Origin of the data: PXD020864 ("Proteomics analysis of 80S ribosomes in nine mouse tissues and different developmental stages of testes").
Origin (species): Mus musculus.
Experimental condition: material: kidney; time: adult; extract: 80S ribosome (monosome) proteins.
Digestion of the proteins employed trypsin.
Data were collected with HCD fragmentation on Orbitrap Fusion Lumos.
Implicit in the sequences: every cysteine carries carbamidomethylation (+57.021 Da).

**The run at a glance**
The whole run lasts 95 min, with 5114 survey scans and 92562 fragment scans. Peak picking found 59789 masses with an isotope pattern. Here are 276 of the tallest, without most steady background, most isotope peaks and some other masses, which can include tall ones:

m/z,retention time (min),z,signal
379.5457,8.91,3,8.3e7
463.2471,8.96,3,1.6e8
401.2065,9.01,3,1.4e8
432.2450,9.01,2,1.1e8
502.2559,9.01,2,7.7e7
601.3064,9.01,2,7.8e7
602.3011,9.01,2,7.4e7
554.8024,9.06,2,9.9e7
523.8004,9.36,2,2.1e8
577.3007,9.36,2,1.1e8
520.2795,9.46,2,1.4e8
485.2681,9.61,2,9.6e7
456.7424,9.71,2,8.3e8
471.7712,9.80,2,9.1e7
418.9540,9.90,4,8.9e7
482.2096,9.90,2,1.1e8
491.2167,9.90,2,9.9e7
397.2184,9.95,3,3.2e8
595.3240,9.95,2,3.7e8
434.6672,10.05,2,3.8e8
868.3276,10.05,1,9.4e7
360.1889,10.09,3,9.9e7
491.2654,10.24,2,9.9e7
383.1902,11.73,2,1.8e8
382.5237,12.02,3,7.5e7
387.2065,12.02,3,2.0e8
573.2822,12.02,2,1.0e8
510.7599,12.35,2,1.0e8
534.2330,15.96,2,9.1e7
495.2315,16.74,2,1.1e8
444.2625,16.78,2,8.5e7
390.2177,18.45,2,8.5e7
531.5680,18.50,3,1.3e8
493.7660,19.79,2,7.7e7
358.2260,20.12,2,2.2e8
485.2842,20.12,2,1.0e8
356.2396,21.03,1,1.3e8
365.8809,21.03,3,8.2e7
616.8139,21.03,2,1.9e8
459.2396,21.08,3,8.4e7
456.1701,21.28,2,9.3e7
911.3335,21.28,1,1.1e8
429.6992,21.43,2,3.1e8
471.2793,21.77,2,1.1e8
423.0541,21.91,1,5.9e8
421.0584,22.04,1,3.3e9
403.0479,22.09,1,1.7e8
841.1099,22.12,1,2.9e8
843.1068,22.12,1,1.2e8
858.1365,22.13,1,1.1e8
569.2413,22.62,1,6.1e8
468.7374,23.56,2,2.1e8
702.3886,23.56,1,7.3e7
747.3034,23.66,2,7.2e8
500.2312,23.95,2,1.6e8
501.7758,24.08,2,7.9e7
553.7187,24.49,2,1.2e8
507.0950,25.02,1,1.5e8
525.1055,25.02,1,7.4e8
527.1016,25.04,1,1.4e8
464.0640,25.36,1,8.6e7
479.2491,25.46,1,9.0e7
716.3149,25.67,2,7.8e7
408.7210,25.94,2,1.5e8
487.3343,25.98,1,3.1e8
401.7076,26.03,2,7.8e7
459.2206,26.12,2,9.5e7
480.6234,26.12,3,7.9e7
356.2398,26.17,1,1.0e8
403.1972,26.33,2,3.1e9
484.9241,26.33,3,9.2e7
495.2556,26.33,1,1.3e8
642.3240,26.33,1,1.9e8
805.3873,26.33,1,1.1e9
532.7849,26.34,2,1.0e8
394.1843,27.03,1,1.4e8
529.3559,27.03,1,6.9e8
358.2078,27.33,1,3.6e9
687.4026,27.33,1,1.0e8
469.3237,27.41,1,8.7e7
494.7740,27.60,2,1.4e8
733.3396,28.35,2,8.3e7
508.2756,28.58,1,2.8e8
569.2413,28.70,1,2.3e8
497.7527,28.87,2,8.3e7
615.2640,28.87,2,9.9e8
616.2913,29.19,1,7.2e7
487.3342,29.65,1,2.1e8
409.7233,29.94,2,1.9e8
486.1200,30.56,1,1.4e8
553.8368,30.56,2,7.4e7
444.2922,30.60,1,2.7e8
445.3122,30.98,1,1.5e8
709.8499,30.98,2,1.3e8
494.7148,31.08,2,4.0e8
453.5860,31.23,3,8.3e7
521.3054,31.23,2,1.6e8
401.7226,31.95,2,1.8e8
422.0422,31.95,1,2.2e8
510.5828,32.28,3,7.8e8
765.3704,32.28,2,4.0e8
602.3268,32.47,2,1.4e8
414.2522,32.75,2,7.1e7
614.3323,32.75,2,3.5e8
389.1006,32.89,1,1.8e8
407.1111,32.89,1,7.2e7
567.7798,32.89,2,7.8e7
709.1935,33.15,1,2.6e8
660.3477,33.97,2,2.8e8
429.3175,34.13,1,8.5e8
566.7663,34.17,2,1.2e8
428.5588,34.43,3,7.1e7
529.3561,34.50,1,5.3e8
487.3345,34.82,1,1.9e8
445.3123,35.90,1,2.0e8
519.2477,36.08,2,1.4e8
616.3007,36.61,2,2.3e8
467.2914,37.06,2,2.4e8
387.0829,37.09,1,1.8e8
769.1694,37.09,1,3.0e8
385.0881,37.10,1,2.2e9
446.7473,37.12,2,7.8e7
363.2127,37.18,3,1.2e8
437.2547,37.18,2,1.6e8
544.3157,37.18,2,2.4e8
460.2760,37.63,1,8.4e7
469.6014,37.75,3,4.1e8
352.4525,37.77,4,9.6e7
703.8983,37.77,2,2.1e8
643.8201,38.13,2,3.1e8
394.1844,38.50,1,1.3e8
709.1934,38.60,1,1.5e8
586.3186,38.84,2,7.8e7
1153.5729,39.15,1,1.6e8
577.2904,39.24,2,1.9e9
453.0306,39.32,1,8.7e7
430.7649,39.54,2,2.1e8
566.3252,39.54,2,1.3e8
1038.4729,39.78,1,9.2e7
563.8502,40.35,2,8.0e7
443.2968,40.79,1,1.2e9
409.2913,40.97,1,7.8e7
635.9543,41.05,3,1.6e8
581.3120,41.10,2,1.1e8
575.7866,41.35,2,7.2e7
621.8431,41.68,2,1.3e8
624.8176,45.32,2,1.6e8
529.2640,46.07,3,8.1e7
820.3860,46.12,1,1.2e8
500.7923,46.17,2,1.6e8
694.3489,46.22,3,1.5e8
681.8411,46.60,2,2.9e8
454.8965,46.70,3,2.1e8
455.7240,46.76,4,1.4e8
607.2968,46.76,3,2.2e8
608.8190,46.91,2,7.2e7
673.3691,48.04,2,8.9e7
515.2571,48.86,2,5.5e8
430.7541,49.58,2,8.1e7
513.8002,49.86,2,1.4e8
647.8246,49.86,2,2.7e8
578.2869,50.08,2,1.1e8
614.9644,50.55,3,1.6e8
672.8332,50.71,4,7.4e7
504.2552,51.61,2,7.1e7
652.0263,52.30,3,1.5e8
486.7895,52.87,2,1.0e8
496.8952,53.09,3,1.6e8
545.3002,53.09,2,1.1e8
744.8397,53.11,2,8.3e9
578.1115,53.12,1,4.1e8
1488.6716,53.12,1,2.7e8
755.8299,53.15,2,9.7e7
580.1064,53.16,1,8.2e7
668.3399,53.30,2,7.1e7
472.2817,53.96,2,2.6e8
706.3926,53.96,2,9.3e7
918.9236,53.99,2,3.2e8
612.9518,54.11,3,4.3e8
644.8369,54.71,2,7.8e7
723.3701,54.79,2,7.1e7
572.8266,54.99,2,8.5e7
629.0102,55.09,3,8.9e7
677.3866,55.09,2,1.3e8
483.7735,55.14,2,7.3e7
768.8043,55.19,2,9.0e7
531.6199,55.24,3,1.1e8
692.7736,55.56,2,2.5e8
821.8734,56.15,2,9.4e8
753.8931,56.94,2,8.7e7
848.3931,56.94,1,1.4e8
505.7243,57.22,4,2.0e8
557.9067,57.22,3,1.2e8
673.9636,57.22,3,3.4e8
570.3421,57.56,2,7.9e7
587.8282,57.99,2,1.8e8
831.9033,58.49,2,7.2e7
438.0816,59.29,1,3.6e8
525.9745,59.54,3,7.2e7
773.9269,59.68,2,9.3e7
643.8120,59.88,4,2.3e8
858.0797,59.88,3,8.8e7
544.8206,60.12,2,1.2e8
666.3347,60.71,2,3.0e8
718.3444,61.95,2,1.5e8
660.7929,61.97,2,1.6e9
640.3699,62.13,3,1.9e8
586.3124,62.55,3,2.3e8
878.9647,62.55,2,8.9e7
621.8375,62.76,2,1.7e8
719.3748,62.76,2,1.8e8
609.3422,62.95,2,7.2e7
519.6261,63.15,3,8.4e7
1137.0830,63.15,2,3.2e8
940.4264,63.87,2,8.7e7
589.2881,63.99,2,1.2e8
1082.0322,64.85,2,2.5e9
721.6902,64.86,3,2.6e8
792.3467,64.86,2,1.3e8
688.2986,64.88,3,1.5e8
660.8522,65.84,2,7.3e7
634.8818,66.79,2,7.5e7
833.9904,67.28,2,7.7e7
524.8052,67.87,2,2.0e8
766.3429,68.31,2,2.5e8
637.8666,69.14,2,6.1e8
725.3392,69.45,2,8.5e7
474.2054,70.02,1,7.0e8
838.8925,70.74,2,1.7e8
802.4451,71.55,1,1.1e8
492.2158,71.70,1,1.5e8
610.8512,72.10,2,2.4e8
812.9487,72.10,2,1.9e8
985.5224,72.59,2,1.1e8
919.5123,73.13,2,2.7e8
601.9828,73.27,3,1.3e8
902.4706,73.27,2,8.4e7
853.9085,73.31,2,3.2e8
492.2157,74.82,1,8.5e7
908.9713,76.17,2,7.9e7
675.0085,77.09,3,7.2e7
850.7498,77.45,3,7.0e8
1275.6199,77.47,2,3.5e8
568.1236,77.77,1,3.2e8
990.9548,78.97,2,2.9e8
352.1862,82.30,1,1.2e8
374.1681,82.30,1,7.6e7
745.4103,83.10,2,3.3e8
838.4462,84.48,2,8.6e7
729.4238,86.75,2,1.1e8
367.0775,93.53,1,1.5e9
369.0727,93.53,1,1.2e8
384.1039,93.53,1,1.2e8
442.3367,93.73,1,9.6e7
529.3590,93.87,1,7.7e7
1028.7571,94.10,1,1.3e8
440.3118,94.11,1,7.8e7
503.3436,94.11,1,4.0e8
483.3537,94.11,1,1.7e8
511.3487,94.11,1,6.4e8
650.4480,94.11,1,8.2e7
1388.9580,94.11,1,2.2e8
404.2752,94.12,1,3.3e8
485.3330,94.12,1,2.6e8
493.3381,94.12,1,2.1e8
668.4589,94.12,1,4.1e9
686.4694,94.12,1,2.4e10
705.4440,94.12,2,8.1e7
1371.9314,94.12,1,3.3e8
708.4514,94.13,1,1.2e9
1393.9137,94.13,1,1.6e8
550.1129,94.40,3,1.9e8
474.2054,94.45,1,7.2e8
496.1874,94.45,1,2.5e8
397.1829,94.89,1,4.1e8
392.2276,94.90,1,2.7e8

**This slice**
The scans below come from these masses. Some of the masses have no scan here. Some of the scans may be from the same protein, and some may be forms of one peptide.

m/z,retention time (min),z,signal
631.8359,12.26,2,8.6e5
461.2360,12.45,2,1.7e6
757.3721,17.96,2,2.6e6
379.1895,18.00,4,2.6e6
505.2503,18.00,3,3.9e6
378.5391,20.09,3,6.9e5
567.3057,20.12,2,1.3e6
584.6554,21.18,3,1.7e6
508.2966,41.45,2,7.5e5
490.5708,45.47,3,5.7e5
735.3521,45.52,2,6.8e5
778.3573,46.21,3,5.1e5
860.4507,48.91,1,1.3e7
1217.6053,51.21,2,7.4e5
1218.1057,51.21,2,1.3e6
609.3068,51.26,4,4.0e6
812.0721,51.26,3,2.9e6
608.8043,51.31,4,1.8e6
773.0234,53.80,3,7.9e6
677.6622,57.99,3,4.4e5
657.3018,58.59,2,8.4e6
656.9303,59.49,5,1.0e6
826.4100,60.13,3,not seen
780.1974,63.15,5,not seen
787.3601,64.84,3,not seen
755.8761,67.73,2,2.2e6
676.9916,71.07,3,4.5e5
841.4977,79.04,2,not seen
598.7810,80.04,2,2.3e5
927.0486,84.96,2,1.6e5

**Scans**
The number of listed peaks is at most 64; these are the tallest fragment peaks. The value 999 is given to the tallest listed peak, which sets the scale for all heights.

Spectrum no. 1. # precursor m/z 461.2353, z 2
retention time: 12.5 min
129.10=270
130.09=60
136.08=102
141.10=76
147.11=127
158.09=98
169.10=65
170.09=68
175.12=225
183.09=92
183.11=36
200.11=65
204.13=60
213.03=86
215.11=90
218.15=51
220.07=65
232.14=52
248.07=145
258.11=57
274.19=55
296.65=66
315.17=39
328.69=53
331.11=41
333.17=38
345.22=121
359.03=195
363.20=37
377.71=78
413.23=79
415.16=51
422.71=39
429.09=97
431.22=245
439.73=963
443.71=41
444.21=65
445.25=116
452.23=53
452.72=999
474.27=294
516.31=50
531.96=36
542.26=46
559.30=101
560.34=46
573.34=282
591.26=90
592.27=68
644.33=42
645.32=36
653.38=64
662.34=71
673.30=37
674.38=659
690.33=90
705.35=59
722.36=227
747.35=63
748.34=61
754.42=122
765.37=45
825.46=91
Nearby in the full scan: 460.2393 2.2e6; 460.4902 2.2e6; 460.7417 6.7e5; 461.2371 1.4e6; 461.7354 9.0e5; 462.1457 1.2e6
Proposed sequence: [Carbamyl]-RYNGGVGR
Posterior probability: 0.85
Peak labels: {"136.08": "Y immonium", "158.09": "y1-NH3", "175.12": "y1", "200.11": "b1", "215.11": "y2-NH3", "232.14": "y2", "445.25": "y5", "452.23": "precursor-H2O^2", "452.72": "precursor-NH3^2", "542.26": "y6-NH3", "559.30": "y6", "591.26": "b5", "662.34": "a6", "673.30": "b6-NH3", "690.33": "b6", "722.36": "y7", "747.35": "b7"}

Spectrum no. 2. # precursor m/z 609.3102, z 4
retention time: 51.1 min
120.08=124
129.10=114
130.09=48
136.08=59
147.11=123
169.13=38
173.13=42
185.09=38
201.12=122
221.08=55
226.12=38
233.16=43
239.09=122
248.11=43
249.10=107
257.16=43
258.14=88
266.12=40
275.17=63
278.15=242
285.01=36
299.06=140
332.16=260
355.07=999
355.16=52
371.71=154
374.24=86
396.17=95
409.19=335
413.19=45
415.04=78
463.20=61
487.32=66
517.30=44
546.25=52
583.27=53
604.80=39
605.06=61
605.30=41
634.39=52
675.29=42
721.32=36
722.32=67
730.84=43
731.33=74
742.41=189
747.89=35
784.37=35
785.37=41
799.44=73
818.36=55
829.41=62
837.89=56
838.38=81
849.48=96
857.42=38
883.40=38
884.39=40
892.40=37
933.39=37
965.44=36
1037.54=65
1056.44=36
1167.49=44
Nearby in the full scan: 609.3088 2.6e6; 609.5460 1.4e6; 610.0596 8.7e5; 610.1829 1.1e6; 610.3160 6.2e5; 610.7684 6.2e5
Proposed sequence: QTLEEHYGDKPVGMGGTFIVQK
Posterior probability: 0.90
Peak labels: {"120.08": "F immonium", "129.10": "y1-H2O", "130.09": "y1-NH3", "136.08": "Y immonium", "147.11": "y1", "257.16": "y2-H2O", "258.14": "y2-NH3", "275.17": "y2", "374.24": "y3", "487.32": "y4", "583.27": "b5-H2O", "604.80": "precursor-H2O^4", "605.06": "precursor-H2O^4 iso1", "634.39": "y5", "721.32": "b6-NH3", "784.37": "b14-H2O^2", "849.48": "y8", "883.40": "b7-H2O", "892.40": "b17-NH3^2", "965.44": "b18-H2O^2", "1037.54": "y10"}

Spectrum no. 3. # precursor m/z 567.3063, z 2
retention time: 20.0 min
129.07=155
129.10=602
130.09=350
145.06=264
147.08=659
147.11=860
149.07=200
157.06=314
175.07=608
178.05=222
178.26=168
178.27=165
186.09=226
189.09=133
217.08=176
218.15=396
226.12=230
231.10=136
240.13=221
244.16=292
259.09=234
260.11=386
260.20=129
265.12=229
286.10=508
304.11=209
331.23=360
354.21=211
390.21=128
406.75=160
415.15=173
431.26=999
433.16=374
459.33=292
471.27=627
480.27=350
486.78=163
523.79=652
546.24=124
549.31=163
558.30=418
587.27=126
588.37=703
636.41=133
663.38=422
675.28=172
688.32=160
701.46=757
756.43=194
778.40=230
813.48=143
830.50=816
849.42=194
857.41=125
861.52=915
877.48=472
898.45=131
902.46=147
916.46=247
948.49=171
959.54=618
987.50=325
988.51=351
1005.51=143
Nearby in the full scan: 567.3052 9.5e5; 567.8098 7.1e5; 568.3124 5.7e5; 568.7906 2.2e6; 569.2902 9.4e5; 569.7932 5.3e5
Proposed sequence: SSEEIEKLAK
Posterior probability: 0.99
Peak labels: {"129.10": "y1-H2O", "130.09": "y1-NH3", "147.08": "a2", "147.11": "y1", "157.06": "b2-H2O", "175.07": "b2", "189.09": "int SE-CO", "217.08": "int SE", "218.15": "y2", "231.10": "int EE-CO", "259.09": "int EE", "286.10": "b3-H2O", "304.11": "b3", "331.23": "y3", "406.75": "y7-H2O^2", "415.15": "b4-H2O", "433.16": "b4", "459.33": "y4", "471.27": "y8-H2O^2", "480.27": "y8^2", "523.79": "y9^2", "546.24": "b5", "558.30": "precursor-H2O^2", "588.37": "y5", "675.28": "b6", "701.46": "y6", "813.48": "y7-NH3", "830.50": "y7", "898.45": "b8-H2O", "916.46": "b8", "959.54": "y8", "987.50": "b9", "988.51": "b9 iso1"}

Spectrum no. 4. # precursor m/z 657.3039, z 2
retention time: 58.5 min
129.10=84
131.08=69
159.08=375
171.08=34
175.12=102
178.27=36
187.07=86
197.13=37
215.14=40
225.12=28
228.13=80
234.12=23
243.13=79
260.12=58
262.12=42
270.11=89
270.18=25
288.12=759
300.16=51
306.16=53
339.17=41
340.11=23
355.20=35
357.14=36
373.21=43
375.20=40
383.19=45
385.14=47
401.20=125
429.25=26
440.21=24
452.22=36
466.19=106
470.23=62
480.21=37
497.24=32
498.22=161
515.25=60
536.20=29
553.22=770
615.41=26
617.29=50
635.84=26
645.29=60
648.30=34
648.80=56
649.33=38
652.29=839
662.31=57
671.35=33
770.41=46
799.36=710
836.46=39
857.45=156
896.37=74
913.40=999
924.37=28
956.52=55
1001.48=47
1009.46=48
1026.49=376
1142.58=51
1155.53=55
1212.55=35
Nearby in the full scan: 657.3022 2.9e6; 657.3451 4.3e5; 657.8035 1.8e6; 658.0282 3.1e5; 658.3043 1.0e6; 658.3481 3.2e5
Proposed sequence: TGELNFVSCMR
Posterior probability: 0.99
Peak labels: {"131.08": "a2", "159.08": "b2", "175.12": "y1", "187.07": "int GE", "215.14": "int EL-CO", "225.12": "int EL-H2O", "228.13": "int LN", "234.12": "int NF-CO", "243.13": "int EL", "260.12": "a3", "262.12": "int NF", "270.11": "b3-H2O", "288.12": "b3", "300.16": "int GEL", "306.16": "y2", "373.21": "a4", "375.20": "int LNF", "383.19": "b4-H2O", "401.20": "b4", "466.19": "y3", "497.24": "b5-H2O", "498.22": "b5-NH3", "515.25": "b5", "536.20": "y4-NH3", "553.22": "y4", "645.29": "b6-NH3", "648.30": "precursor-H2O^2", "652.29": "y5", "662.31": "b6", "799.36": "y6", "896.37": "y7-NH3", "913.40": "y7", "1009.46": "y8-NH3", "1026.49": "y8", "1155.53": "y9", "1212.55": "y10"}

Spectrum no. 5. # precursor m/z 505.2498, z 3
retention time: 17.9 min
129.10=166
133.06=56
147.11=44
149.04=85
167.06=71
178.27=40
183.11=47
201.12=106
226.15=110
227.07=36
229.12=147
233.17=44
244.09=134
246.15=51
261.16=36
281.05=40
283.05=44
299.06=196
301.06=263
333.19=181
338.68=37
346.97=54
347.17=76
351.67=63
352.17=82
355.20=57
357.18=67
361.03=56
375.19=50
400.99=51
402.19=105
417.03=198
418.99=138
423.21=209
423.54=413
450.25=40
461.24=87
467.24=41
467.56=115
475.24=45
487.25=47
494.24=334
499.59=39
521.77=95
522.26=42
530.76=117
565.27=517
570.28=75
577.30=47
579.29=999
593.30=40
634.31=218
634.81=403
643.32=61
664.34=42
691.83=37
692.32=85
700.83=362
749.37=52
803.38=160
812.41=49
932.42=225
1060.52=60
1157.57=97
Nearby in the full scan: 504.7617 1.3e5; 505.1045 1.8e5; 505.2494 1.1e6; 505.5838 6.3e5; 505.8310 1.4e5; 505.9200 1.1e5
Proposed sequence: IDQPKETHAFGRD
Posterior probability: 0.99
Peak labels: {"201.12": "a2", "226.15": "int PK", "229.12": "b2", "244.09": "int DQ", "347.17": "y3", "351.67": "y6^2", "355.20": "int PKE", "357.18": "b3", "402.19": "y7^2", "467.56": "y12^3", "475.24": "b8^2", "494.24": "y4", "530.76": "y9^2", "565.27": "y5", "570.28": "y10-H2O^2", "579.29": "y10^2", "593.30": "int PKETH", "634.31": "y11-H2O^2", "634.81": "y11-NH3^2", "643.32": "y11^2", "664.34": "int PKETHA", "691.83": "y12-H2O^2", "692.32": "y12-NH3^2", "700.83": "y12^2", "803.38": "y7", "812.41": "b7", "932.42": "y8", "1060.52": "y9", "1157.57": "y10"}

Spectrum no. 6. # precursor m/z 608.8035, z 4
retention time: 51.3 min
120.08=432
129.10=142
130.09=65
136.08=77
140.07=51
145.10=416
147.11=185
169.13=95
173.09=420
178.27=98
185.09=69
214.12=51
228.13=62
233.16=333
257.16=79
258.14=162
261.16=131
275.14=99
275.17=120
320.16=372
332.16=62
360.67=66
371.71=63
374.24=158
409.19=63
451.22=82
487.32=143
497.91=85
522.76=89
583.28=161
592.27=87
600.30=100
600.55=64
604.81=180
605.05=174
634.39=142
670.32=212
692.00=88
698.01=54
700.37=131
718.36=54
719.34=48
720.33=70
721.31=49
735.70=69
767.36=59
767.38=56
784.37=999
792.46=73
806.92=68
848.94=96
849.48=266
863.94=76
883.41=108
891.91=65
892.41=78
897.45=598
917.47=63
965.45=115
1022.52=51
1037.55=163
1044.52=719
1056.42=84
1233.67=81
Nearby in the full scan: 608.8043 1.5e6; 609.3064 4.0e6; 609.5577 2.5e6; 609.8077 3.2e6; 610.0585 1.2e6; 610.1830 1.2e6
Proposed sequence: QTLEEHYGD[Dehydrated]KPVGM[Oxidation]GGTFIVQK
Posterior probability: 0.25
Next best: QT[Dehydrated]LEEHYGDKPVGM[Oxidation]GGTFIVQK (prob. 0.25); QTLE[Dehydrated]EHYGDKPVGM[Oxidation]GGTFIVQK (prob. 0.10); QTLEE[Dehydrated]HYGDKPVGM[Oxidation]GGTFIVQK (prob. 0.10)
Peak labels, assuming the first: {"120.08": "F immonium", "129.10": "y1-H2O", "130.09": "y1-NH3", "136.08": "Y immonium", "147.11": "y1", "257.16": "y2-H2O", "258.14": "y2-NH3", "275.17": "y2", "360.67": "b6-H2O^2", "374.24": "y3", "487.32": "y4", "583.28": "b5-H2O", "592.27": "b10^2", "634.39": "y5", "720.33": "b6-H2O", "721.31": "b6-NH3", "792.46": "y7", "849.48": "y8"}

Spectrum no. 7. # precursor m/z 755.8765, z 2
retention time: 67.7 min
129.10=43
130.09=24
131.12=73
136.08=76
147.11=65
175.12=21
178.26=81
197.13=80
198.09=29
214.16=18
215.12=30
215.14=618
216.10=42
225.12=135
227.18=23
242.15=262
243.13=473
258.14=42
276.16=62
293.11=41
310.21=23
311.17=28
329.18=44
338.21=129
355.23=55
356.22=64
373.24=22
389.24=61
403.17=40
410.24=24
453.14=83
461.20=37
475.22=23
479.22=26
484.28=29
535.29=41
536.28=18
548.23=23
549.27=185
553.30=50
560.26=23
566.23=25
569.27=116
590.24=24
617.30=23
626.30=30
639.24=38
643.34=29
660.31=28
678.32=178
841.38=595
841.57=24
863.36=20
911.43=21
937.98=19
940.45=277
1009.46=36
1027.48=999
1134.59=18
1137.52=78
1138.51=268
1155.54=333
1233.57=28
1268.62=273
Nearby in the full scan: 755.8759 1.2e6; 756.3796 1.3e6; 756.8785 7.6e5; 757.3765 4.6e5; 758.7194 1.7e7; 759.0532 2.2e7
Proposed sequence: EILQSVYECIEK
Posterior probability: 0.99
Peak labels: {"129.10": "y1-H2O", "130.09": "y1-NH3", "136.08": "Y immonium", "147.11": "y1", "198.09": "int QS-H2O", "214.16": "int LQ-CO", "215.14": "a2", "216.10": "int QS", "225.12": "b2-H2O", "227.18": "int IL", "242.15": "int LQ", "243.13": "b2", "258.14": "y2-H2O", "276.16": "y2", "293.11": "int YE", "311.17": "int LQS-H2O", "329.18": "int LQS", "338.21": "b3-H2O", "355.23": "int ILQ", "356.22": "b3", "389.24": "y3", "403.17": "int ECI", "453.14": "int YEC", "479.22": "int SVYE", "484.28": "b4", "549.27": "y4", "553.30": "b5-H2O", "566.23": "int YECI", "569.27": "y9-H2O^2", "626.30": "y10-NH3^2", "660.31": "y5-H2O", "678.32": "y5", "841.38": "y6", "940.45": "y7", "1009.46": "y8-H2O", "1027.48": "y8", "1137.52": "y9-H2O", "1138.51": "y9-NH3", "1155.54": "y9", "1268.62": "y10"}

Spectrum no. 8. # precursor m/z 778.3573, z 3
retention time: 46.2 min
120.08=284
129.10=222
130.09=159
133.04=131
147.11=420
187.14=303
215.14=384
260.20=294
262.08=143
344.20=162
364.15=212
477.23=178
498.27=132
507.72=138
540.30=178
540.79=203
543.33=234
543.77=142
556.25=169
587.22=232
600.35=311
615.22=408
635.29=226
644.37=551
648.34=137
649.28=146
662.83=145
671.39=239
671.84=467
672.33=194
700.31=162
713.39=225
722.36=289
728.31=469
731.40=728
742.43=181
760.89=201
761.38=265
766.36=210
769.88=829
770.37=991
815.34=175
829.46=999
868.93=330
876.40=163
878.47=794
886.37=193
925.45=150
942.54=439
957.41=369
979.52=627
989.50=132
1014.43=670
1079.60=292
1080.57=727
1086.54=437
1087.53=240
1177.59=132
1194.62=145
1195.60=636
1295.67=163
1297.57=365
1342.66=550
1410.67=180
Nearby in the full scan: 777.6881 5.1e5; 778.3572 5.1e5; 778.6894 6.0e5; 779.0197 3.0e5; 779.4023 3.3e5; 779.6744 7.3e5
Proposed sequence: AHIM[Oxidation]PAEFSSCPLNSDEAVNK
Posterior probability: 0.90
Peak labels: {"120.08": "F immonium", "129.10": "y1-H2O", "130.09": "y1-NH3", "133.04": "C(cam) immonium", "147.11": "y1", "543.77": "y10^2", "766.36": "b7", "876.40": "y8", "989.50": "y9", "1086.54": "y10"}
Likely interfering peptide: LTFDTTFSPNTGKK (2+, m/z 778.90): b2 215.14, b4 477.23, y6 644.37, y7 731.40, y8 878.47, y9 979.52, y10 1080.57, y11 1195.60, y12 1342.66

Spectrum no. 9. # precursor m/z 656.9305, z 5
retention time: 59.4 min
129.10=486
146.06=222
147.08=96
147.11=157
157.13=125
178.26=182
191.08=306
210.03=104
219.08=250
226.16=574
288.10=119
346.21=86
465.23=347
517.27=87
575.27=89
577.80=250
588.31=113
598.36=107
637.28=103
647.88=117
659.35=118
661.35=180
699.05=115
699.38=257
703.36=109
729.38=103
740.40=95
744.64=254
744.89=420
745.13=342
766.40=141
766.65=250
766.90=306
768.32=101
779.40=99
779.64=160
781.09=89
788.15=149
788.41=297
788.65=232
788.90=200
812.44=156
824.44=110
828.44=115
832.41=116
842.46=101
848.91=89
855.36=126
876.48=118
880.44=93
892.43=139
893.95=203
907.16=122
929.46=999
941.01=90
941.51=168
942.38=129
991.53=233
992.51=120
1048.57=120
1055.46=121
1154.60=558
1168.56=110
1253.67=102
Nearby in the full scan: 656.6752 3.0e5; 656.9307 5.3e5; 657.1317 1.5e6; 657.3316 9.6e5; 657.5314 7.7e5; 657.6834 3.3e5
Proposed sequence: MSSPCHIEMILTEKEQIVPKPEEEVAQK
Posterior probability: 0.99
Peak labels: {"129.10": "y1-H2O", "147.11": "y1", "191.08": "a2", "219.08": "b2", "288.10": "b3-H2O", "346.21": "y3", "465.23": "y8^2", "577.80": "y10^2", "637.28": "int PCHIE", "661.35": "y17^3", "699.05": "y18^3", "699.38": "y18^3 iso1", "703.36": "y6", "768.32": "int PCHIEM", "812.44": "y14^2", "832.41": "y7", "876.48": "y15^2", "929.46": "y8", "941.01": "y16^2", "941.51": "y16^2 iso1", "942.38": "b8", "991.53": "y17^2", "992.51": "y25^3", "1154.60": "y10", "1253.67": "y11"}

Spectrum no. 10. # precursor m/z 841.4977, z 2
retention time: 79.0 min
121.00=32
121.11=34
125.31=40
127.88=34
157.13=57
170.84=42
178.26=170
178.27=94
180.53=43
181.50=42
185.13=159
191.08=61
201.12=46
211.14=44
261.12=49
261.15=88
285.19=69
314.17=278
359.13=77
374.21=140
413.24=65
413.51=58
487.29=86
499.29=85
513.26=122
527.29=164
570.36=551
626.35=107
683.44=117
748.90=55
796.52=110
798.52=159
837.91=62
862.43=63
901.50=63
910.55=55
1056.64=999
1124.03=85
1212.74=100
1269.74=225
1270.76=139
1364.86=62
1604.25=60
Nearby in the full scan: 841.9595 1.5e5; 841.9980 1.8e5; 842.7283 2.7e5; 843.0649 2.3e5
Proposed sequence: IAEVGGVPYLLPLVNK
Posterior probability: 0.99
Peak labels: {"157.13": "a2", "185.13": "b2", "211.14": "int LP", "261.12": "int PY", "261.15": "y2", "314.17": "b3", "374.21": "int PYL", "413.24": "b4", "487.29": "int PYLL", "499.29": "a6", "527.29": "b6", "570.36": "y5", "626.35": "b7", "683.44": "y6", "796.52": "y7", "1056.64": "y9", "1212.74": "y11", "1269.74": "y12"}

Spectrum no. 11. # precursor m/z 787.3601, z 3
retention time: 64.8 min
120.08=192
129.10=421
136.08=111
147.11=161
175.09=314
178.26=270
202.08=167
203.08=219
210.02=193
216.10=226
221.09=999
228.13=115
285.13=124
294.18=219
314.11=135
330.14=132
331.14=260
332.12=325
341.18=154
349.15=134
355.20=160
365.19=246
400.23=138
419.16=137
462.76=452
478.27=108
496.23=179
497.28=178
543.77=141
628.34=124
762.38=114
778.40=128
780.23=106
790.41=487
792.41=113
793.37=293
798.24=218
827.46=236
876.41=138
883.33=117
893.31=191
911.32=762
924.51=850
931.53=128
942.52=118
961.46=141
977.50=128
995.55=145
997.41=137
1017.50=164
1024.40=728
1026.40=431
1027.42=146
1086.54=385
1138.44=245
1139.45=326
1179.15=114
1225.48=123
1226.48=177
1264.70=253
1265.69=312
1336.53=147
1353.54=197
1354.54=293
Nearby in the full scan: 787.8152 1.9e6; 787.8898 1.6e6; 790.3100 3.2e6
Proposed sequence: [Carbamyl]-AHIMPAEFSSCPLNSDEAVNK
Posterior probability: 0.35
Peak labels: {"120.08": "F immonium", "129.10": "y1-H2O", "147.11": "y1", "365.19": "b3", "496.23": "b4", "543.77": "y10^2", "793.37": "b7", "876.41": "y8", "1086.54": "y10"}

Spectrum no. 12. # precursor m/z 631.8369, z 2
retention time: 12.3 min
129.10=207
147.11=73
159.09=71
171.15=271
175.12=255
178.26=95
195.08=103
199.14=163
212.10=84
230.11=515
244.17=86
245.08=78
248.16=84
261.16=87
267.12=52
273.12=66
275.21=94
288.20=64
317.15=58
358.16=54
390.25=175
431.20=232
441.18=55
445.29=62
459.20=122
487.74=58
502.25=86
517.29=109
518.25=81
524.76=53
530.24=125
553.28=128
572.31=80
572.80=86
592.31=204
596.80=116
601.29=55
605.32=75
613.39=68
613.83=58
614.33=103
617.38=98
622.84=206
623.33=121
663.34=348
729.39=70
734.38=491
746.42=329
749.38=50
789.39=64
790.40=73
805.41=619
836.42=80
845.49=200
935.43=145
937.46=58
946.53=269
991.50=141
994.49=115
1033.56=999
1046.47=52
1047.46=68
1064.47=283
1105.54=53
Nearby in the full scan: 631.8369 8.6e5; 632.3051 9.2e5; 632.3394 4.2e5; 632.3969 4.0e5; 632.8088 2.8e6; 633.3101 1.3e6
Proposed sequence: TQSTVENLSKR
Posterior probability: 0.99
Peak labels: {"175.12": "y1", "212.10": "b2-H2O", "230.11": "b2", "317.15": "b3", "390.25": "y3", "517.29": "y9^2", "572.31": "y10-H2O^2", "572.80": "y10-NH3^2", "617.38": "y5", "622.84": "precursor-H2O^2", "623.33": "precursor-NH3^2", "729.39": "y6-NH3", "746.42": "y6", "845.49": "y7", "946.53": "y8", "1033.56": "y9"}

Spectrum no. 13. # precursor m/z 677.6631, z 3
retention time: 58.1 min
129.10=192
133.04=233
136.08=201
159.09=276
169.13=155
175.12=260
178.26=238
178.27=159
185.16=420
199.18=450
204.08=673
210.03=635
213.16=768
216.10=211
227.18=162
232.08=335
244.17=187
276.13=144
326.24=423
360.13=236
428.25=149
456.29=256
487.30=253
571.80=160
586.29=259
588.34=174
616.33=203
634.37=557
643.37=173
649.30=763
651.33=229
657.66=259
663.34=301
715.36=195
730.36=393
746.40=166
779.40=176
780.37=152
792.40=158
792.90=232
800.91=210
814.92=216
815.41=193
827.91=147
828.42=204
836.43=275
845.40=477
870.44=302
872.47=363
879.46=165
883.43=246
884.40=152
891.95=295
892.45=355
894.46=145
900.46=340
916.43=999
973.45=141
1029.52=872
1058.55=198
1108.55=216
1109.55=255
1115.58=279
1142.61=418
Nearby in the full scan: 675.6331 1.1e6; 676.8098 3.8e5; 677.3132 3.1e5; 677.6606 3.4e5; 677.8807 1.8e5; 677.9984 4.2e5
Proposed sequence: CAQAK[Carbamyl]QWGWTQGRWPK
Posterior probability: 0.90
Peak labels: {"129.10": "y1-H2O", "133.04": "a1", "159.09": "W immonium", "204.08": "a2", "232.08": "b2", "244.17": "y2", "360.13": "b3", "643.37": "y5", "651.33": "y10^2", "715.36": "y11^2", "792.40": "y12-NH3^2", "792.90": "y12-NH3^2 iso1", "800.91": "y12^2", "827.91": "y13-NH3^2", "828.42": "y13-NH3^2 iso1", "836.43": "y13^2", "872.47": "y7", "891.95": "y14-NH3^2", "892.45": "y14-NH3^2 iso1", "900.46": "y14^2", "973.45": "b8", "1058.55": "y8", "1115.58": "y9"}

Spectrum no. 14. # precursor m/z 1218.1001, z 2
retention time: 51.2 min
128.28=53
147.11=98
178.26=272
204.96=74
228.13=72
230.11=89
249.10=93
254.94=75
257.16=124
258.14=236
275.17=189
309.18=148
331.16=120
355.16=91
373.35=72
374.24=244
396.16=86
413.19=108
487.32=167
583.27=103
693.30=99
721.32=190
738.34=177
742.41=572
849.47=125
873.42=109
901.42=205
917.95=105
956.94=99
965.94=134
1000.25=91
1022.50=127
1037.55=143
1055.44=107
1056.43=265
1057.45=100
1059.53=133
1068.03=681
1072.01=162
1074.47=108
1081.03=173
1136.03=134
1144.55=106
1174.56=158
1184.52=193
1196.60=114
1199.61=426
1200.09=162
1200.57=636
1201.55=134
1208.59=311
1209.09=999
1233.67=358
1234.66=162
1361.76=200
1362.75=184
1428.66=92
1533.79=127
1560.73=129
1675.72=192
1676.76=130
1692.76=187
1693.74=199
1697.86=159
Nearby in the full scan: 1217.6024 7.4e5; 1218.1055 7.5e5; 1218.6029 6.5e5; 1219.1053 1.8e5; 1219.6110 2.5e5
Proposed sequence: QTLEEHYGDKPVGMGGTFIVQK isolated at M+1
Posterior probability: 0.90
Peak labels: {"147.11": "y1", "228.13": "int VQ", "230.11": "b2", "257.16": "y2-H2O", "258.14": "y2-NH3", "275.17": "y2", "374.24": "y3", "487.32": "y4", "583.27": "b5-H2O", "721.32": "b6-NH3", "738.34": "b6", "965.94": "b18-NH3^2", "1037.55": "y10", "1055.44": "b9-H2O", "1056.43": "b9-NH3", "1072.01": "b20-NH3^2", "1136.03": "b21-NH3^2", "1144.55": "b21^2", "1184.52": "b10-NH3", "1201.55": "b10", "1208.59": "precursor-H2O^2", "1209.09": "precursor-NH3^2", "1233.67": "y12", "1361.76": "y13", "1533.79": "y15"}

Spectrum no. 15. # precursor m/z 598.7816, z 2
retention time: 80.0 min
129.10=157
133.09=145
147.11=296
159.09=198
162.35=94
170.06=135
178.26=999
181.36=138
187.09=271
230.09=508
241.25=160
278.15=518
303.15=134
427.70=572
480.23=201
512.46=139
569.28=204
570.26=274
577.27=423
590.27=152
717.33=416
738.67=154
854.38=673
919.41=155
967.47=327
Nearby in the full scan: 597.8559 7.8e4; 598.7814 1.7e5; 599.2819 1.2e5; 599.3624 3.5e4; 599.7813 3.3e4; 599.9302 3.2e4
Proposed sequence: [Carbamyl]-WLHFYEMK
Posterior probability: 0.90
Peak labels: {"129.10": "y1-H2O", "147.11": "y1", "159.09": "W immonium", "230.09": "b1", "278.15": "y2", "427.70": "y6^2", "480.23": "b3", "570.26": "y4", "590.27": "precursor-NH3^2", "717.33": "y5", "854.38": "y6", "919.41": "b6", "967.47": "y7"}

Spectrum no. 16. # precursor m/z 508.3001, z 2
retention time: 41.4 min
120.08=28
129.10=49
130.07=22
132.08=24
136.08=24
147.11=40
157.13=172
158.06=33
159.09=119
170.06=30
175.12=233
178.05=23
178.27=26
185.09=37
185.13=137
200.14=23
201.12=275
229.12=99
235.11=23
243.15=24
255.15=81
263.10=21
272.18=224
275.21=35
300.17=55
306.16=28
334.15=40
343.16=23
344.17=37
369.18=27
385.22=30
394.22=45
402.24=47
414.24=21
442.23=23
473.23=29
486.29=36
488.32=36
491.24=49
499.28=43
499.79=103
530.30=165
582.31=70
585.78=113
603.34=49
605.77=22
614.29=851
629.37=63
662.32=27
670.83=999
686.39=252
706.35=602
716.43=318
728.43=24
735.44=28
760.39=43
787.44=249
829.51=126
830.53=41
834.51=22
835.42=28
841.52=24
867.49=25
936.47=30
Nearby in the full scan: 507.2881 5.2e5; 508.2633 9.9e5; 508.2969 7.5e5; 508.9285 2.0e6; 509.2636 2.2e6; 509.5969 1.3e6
Proposed sequence: WLLDNVKK
Posterior probability: 0.99
Peak labels: {"129.10": "y1-H2O", "147.11": "y1", "159.09": "W immonium", "272.18": "a2", "275.21": "y2", "300.17": "b2", "488.32": "y4", "499.79": "precursor-NH3^2", "603.34": "y5", "716.43": "y6", "829.51": "y7"}

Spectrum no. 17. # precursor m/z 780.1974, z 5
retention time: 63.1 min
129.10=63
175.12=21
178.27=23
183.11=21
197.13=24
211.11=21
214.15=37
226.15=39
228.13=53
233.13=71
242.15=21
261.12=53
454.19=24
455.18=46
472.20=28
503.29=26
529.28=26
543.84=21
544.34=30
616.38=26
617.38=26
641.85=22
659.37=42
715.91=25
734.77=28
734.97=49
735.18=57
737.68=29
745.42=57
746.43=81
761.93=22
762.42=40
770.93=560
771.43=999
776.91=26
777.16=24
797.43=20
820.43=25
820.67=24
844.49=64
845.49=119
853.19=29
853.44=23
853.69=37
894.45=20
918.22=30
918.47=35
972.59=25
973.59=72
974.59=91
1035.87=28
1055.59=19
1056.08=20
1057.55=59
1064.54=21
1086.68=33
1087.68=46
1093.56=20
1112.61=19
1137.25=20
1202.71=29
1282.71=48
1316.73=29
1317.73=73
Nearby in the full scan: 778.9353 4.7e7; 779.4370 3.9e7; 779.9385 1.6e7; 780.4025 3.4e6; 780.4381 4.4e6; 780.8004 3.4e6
Proposed sequence: INPYMSSPCHIEMILTEKEQIVPKPEEEVAQKK isolated at M+1
Posterior probability: 0.45
Next best: INPYMSSPCHIEMILTEKEQ[Deamidated]IVPKPEEEVAQKK (prob. 0.15)
Peak labels, assuming the first: {"129.10": "y1-H2O", "211.11": "b2-NH3", "228.13": "b2", "529.28": "y9^2", "641.85": "y11^2", "1057.55": "y9", "1282.71": "y11"}

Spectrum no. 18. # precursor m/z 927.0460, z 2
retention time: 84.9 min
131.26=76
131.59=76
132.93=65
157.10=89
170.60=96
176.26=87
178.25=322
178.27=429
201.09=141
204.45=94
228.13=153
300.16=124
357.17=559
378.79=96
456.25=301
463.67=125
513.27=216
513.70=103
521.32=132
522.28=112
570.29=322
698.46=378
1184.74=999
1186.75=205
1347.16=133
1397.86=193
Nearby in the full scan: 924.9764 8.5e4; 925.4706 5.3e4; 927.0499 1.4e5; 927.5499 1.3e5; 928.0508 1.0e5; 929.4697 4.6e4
Proposed sequence: [Carbamyl]-IAEVGGVPYLLPLVNKK
Posterior probability: 0.90
Peak labels: {"157.10": "b1", "201.09": "int AE", "228.13": "b2", "300.16": "int AEV", "357.17": "b3", "456.25": "b4", "513.27": "b5", "570.29": "b6", "698.46": "y6", "1184.74": "y10", "1397.86": "y13"}

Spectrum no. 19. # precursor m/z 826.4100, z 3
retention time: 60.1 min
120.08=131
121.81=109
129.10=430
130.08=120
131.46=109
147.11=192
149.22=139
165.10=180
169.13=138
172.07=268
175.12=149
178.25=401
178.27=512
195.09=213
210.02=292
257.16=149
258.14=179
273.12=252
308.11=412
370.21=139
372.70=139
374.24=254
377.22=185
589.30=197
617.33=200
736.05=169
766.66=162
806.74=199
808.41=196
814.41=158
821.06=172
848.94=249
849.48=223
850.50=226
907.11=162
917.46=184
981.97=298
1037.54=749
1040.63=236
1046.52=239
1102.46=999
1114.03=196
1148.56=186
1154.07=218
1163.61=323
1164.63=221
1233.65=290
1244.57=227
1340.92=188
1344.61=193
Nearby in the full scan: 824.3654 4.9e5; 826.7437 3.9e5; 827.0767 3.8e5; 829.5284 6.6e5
Proposed sequence: [Carbamyl]-QTLEEHYGDKPVGMGGTFIVQK
Posterior probability: 0.35
Peak labels: {"120.08": "F immonium", "129.10": "y1-H2O", "130.08": "y1-NH3", "147.11": "y1", "172.07": "b1", "257.16": "y2-H2O", "258.14": "y2-NH3", "273.12": "b2", "374.24": "y3", "617.33": "y12^2", "848.94": "y16^2", "849.48": "y8", "917.46": "y17^2", "1037.54": "y10", "1046.52": "y19^2", "1233.65": "y12", "1244.57": "b10"}

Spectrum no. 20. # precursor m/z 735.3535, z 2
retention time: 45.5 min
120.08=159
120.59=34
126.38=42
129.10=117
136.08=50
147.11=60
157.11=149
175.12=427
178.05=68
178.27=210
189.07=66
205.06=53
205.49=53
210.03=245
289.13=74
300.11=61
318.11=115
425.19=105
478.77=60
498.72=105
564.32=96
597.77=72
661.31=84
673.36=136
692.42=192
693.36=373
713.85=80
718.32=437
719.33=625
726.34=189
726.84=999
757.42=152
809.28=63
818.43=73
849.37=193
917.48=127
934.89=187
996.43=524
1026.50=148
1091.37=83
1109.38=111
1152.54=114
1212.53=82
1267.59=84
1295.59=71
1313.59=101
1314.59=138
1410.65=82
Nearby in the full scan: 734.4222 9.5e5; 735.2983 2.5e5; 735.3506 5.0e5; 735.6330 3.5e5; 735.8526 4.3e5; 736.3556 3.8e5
Against scan 4, this peptide measures about 156.10 Da heavier. The peaks in common include that scan's y1, y8 and y10. Shifted by that mass: scan 4's b6 to 818.43 (b7 here).
Proposed sequence: RTGELNFVSCMR
Posterior probability: 0.99
Peak labels: {"120.08": "F immonium", "157.11": "y1-H2O", "175.12": "y1", "289.13": "y2-NH3", "597.77": "y10-H2O^2", "726.34": "precursor-H2O^2", "726.84": "precursor-NH3^2", "818.43": "b7", "917.48": "b8", "1026.50": "y8", "1212.53": "y10", "1267.59": "a11", "1295.59": "b11", "1313.59": "y11", "1314.59": "y11 iso1"}

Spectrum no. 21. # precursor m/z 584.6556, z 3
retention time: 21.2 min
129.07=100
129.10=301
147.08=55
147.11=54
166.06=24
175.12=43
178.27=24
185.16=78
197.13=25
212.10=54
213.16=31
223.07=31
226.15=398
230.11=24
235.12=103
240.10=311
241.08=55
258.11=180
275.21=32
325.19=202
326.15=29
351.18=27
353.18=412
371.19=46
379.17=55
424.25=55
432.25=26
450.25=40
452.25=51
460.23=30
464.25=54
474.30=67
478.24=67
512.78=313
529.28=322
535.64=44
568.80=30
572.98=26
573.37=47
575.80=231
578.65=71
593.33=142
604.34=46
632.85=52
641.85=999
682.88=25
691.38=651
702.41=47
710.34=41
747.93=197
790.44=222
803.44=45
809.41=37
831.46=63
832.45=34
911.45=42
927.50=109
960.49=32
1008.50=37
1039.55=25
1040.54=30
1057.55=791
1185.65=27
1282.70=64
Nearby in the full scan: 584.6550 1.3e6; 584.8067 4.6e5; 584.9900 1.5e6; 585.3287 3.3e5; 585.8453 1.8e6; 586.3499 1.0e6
Proposed sequence: EQIVPKPEEEVAQKK
Posterior probability: 0.99
Peak labels: {"129.10": "y1-H2O", "147.11": "y1", "185.16": "int IV-CO", "197.13": "int VP", "213.16": "int IV", "226.15": "int PK", "230.11": "a2", "240.10": "b2-H2O", "241.08": "b2-NH3", "258.11": "b2", "275.21": "y2", "353.18": "b3-H2O", "371.19": "b3", "452.25": "b4-H2O", "474.30": "y4", "529.28": "y9^2", "573.37": "y5", "578.65": "precursor-H2O^3", "593.33": "y10^2", "632.85": "y11-H2O^2", "641.85": "y11^2", "702.41": "y6", "710.34": "int PKPEEE", "747.93": "y13^2", "803.44": "y14-NH3^2", "831.46": "y7", "960.49": "y8", "1039.55": "y9-H2O", "1057.55": "y9", "1185.65": "y10", "1282.70": "y11"}

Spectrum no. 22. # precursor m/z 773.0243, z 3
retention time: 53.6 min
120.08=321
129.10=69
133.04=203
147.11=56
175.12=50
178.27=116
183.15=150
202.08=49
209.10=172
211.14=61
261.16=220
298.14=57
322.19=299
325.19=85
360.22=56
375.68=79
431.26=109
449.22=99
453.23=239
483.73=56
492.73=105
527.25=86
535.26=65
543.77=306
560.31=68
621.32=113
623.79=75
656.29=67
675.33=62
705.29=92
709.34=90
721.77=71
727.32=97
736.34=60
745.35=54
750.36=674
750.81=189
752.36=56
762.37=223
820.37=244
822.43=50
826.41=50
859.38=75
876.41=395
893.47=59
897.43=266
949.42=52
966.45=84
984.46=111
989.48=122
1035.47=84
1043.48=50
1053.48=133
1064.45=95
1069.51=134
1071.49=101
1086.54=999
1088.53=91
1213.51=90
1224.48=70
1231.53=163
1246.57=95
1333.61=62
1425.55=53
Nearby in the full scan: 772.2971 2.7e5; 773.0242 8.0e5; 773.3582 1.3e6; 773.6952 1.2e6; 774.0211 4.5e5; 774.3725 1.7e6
Compared with scan 8, this peptide measures about 16.00 Da lighter. Recurring here: that scan's y1, y8, y10 and y10^2. Shifted by that mass: that scan's b7 to 750.36.
Proposed sequence: AHIMPAEFSSCPLNSDEAVNK
Posterior probability: 0.99
Peak labels: {"120.08": "F immonium", "129.10": "y1-H2O", "133.04": "C(cam) immonium", "147.11": "y1", "183.15": "int PL-CO", "202.08": "int NS", "209.10": "b2", "211.14": "int PL", "261.16": "y2", "298.14": "int PAE", "322.19": "b3", "325.19": "int PLN", "360.22": "y3", "375.68": "b7^2", "431.26": "y4", "449.22": "b8^2", "453.23": "b4", "483.73": "b9-H2O^2", "492.73": "b9^2", "527.25": "b10-H2O^2", "535.26": "y10-NH3^2", "543.77": "y10^2", "560.31": "y5", "621.32": "b6", "623.79": "y11^2", "656.29": "int PLNSDE", "675.33": "y6", "750.36": "b7", "762.37": "y7", "859.38": "y8-NH3", "876.41": "y8", "897.43": "b8", "966.45": "b9-H2O", "984.46": "b9", "1053.48": "b10-H2O", "1069.51": "y10-NH3", "1071.49": "b10", "1086.54": "y10", "1213.51": "b11-H2O", "1231.53": "b11", "1246.57": "y11", "1333.61": "y12"}

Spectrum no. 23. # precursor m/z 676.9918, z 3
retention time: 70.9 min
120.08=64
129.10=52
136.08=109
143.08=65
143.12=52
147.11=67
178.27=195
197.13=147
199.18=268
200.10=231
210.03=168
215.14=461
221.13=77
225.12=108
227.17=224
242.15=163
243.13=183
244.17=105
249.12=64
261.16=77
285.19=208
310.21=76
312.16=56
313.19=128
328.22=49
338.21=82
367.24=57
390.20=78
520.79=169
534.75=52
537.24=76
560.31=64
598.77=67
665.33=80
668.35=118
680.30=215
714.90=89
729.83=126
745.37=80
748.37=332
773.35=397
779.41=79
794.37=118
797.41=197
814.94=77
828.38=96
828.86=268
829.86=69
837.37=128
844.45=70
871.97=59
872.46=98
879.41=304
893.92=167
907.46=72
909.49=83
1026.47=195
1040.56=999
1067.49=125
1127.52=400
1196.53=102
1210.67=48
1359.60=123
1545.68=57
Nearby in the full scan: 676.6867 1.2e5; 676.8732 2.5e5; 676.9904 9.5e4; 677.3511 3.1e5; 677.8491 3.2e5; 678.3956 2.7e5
Against scan 7, this peptide measures about 518.22 Da heavier. Recurring here: scan 7's b2 and y1. Shifted by that mass: that scan's y2 to 794.37 (y6 here), y3 to 907.46 (y7 here), y4 to 1067.49 (y8 here), y5 to 1196.53 (y9 here), y6 to 1359.60 (y10 here).
Proposed sequence: EILQSVYECIEKTCEK
Posterior probability: 0.99
Peak labels: {"129.10": "y1-H2O", "136.08": "Y immonium", "147.11": "y1", "215.14": "a2", "225.12": "b2-H2O", "243.13": "b2", "328.22": "a3", "338.21": "b3-H2O", "537.24": "y4", "598.77": "y9^2", "665.33": "y5", "680.30": "y10^2", "729.83": "y11^2", "773.35": "y12^2", "794.37": "y6", "797.41": "b13^2", "828.38": "y13-H2O^2", "828.86": "y13-NH3^2", "837.37": "y13^2", "893.92": "y14^2", "907.46": "y7", "1067.49": "y8", "1196.53": "y9", "1359.60": "y10", "1545.68": "y12"}
Likely interfering peptide: LLTFMGMAVENK (2+, m/z 677.35): b2 227.17, y2 261.16, y3 390.20, y7 748.37, y8 879.41, y9 1026.47, y10 1127.52

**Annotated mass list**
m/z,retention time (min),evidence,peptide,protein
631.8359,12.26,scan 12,TQSTVENLSKR,Gk
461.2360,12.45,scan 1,[Carbamyl]-RYNGGVGR,Rpl17
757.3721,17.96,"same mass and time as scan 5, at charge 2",IDQPKETHAFGRD,Ester hydrolase C11orf54 homolog (Q91V76)
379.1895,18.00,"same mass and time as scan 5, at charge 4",IDQPKETHAFGRD,Ester hydrolase C11orf54 homolog (Q91V76)
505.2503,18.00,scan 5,IDQPKETHAFGRD,Ester hydrolase C11orf54 homolog (Q91V76)
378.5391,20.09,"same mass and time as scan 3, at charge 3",SSEEIEKLAK,Gk
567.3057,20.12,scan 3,SSEEIEKLAK,Gk
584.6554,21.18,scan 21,EQIVPKPEEEVAQKK,Rpl17
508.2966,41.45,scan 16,WLLDNVKK,Gk
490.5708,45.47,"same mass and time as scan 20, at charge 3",RTGELNFVSCMR,Ester hydrolase C11orf54 homolog (Q91V76)
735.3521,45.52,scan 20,RTGELNFVSCMR,Ester hydrolase C11orf54 homolog (Q91V76)
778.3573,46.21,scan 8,AHIM[Oxidation]PAEFSSCPLNSDEAVNK,Ester hydrolase C11orf54 homolog (Q91V76)
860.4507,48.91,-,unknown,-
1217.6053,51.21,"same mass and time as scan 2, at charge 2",QTLEEHYGDKPVGMGGTFIVQK,Ester hydrolase C11orf54 homolog (Q91V76)
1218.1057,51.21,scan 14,QTLEEHYGDKPVGMGGTFIVQK isolated at M+1,Ester hydrolase C11orf54 homolog (Q91V76)
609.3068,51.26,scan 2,QTLEEHYGDKPVGMGGTFIVQK,Ester hydrolase C11orf54 homolog (Q91V76)
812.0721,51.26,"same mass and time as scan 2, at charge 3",QTLEEHYGDKPVGMGGTFIVQK,Ester hydrolase C11orf54 homolog (Q91V76)
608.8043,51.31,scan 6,QTLEEHYGD[Dehydrated]KPVGM[Oxidation]GGTFIVQK (only a guess),"Ester hydrolase C11orf54 homolog (Q91V76), if the peptide is right"
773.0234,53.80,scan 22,AHIMPAEFSSCPLNSDEAVNK,Ester hydrolase C11orf54 homolog (Q91V76)
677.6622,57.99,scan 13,CAQAK[Carbamyl]QWGWTQGRWPK,Rpl17
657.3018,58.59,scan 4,TGELNFVSCMR,Ester hydrolase C11orf54 homolog (Q91V76)
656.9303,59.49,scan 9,MSSPCHIEMILTEKEQIVPKPEEEVAQK,Rpl17
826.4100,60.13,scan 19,[Carbamyl]-QTLEEHYGDKPVGMGGTFIVQK (only a guess),"Ester hydrolase C11orf54 homolog (Q91V76), if the peptide is right"
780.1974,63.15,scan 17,INPYMSSPCHIEMILTEKEQIVPKPEEEVAQKK isolated at M+1 (only a guess),"Rpl17, if the peptide is right"
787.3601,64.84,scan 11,[Carbamyl]-AHIMPAEFSSCPLNSDEAVNK (only a guess),"Ester hydrolase C11orf54 homolog (Q91V76), if the peptide is right"
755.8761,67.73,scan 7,EILQSVYECIEK,Gk
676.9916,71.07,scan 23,EILQSVYECIEKTCEK,Gk
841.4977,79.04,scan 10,IAEVGGVPYLLPLVNK,Ester hydrolase C11orf54 homolog (Q91V76)
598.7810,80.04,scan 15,[Carbamyl]-WLHFYEMK,Ester hydrolase C11orf54 homolog (Q91V76)
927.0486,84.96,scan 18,[Carbamyl]-IAEVGGVPYLLPLVNKK,Ester hydrolase C11orf54 homolog (Q91V76)

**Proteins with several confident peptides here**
- Scans 1, 9, 13 and 21: 4 peptides of Large ribosomal subunit protein uL22 (Rpl17, Q9CPR4). These scans cover residues 62-85 and 140-168 of its 184 residues. Scan 17 may belong here too.
- Scans 2, 4, 5, 8, 10, 14, 15, 18, 20 and 22: 8 peptides of Ester hydrolase C11orf54 homolog (Q91V76). These scans cover residues 59-75, 178-211, 216-244 and 303-315 of its 315 residues. Scans 6, 11 and 19 may belong here too.
- Scans 3, 7, 12, 16 and 23: 5 peptides of Glycerol kinase (Gk, Q64516). These scans cover residues 59-74, 119-129, 156-163 and 347-356 of its 559 residues.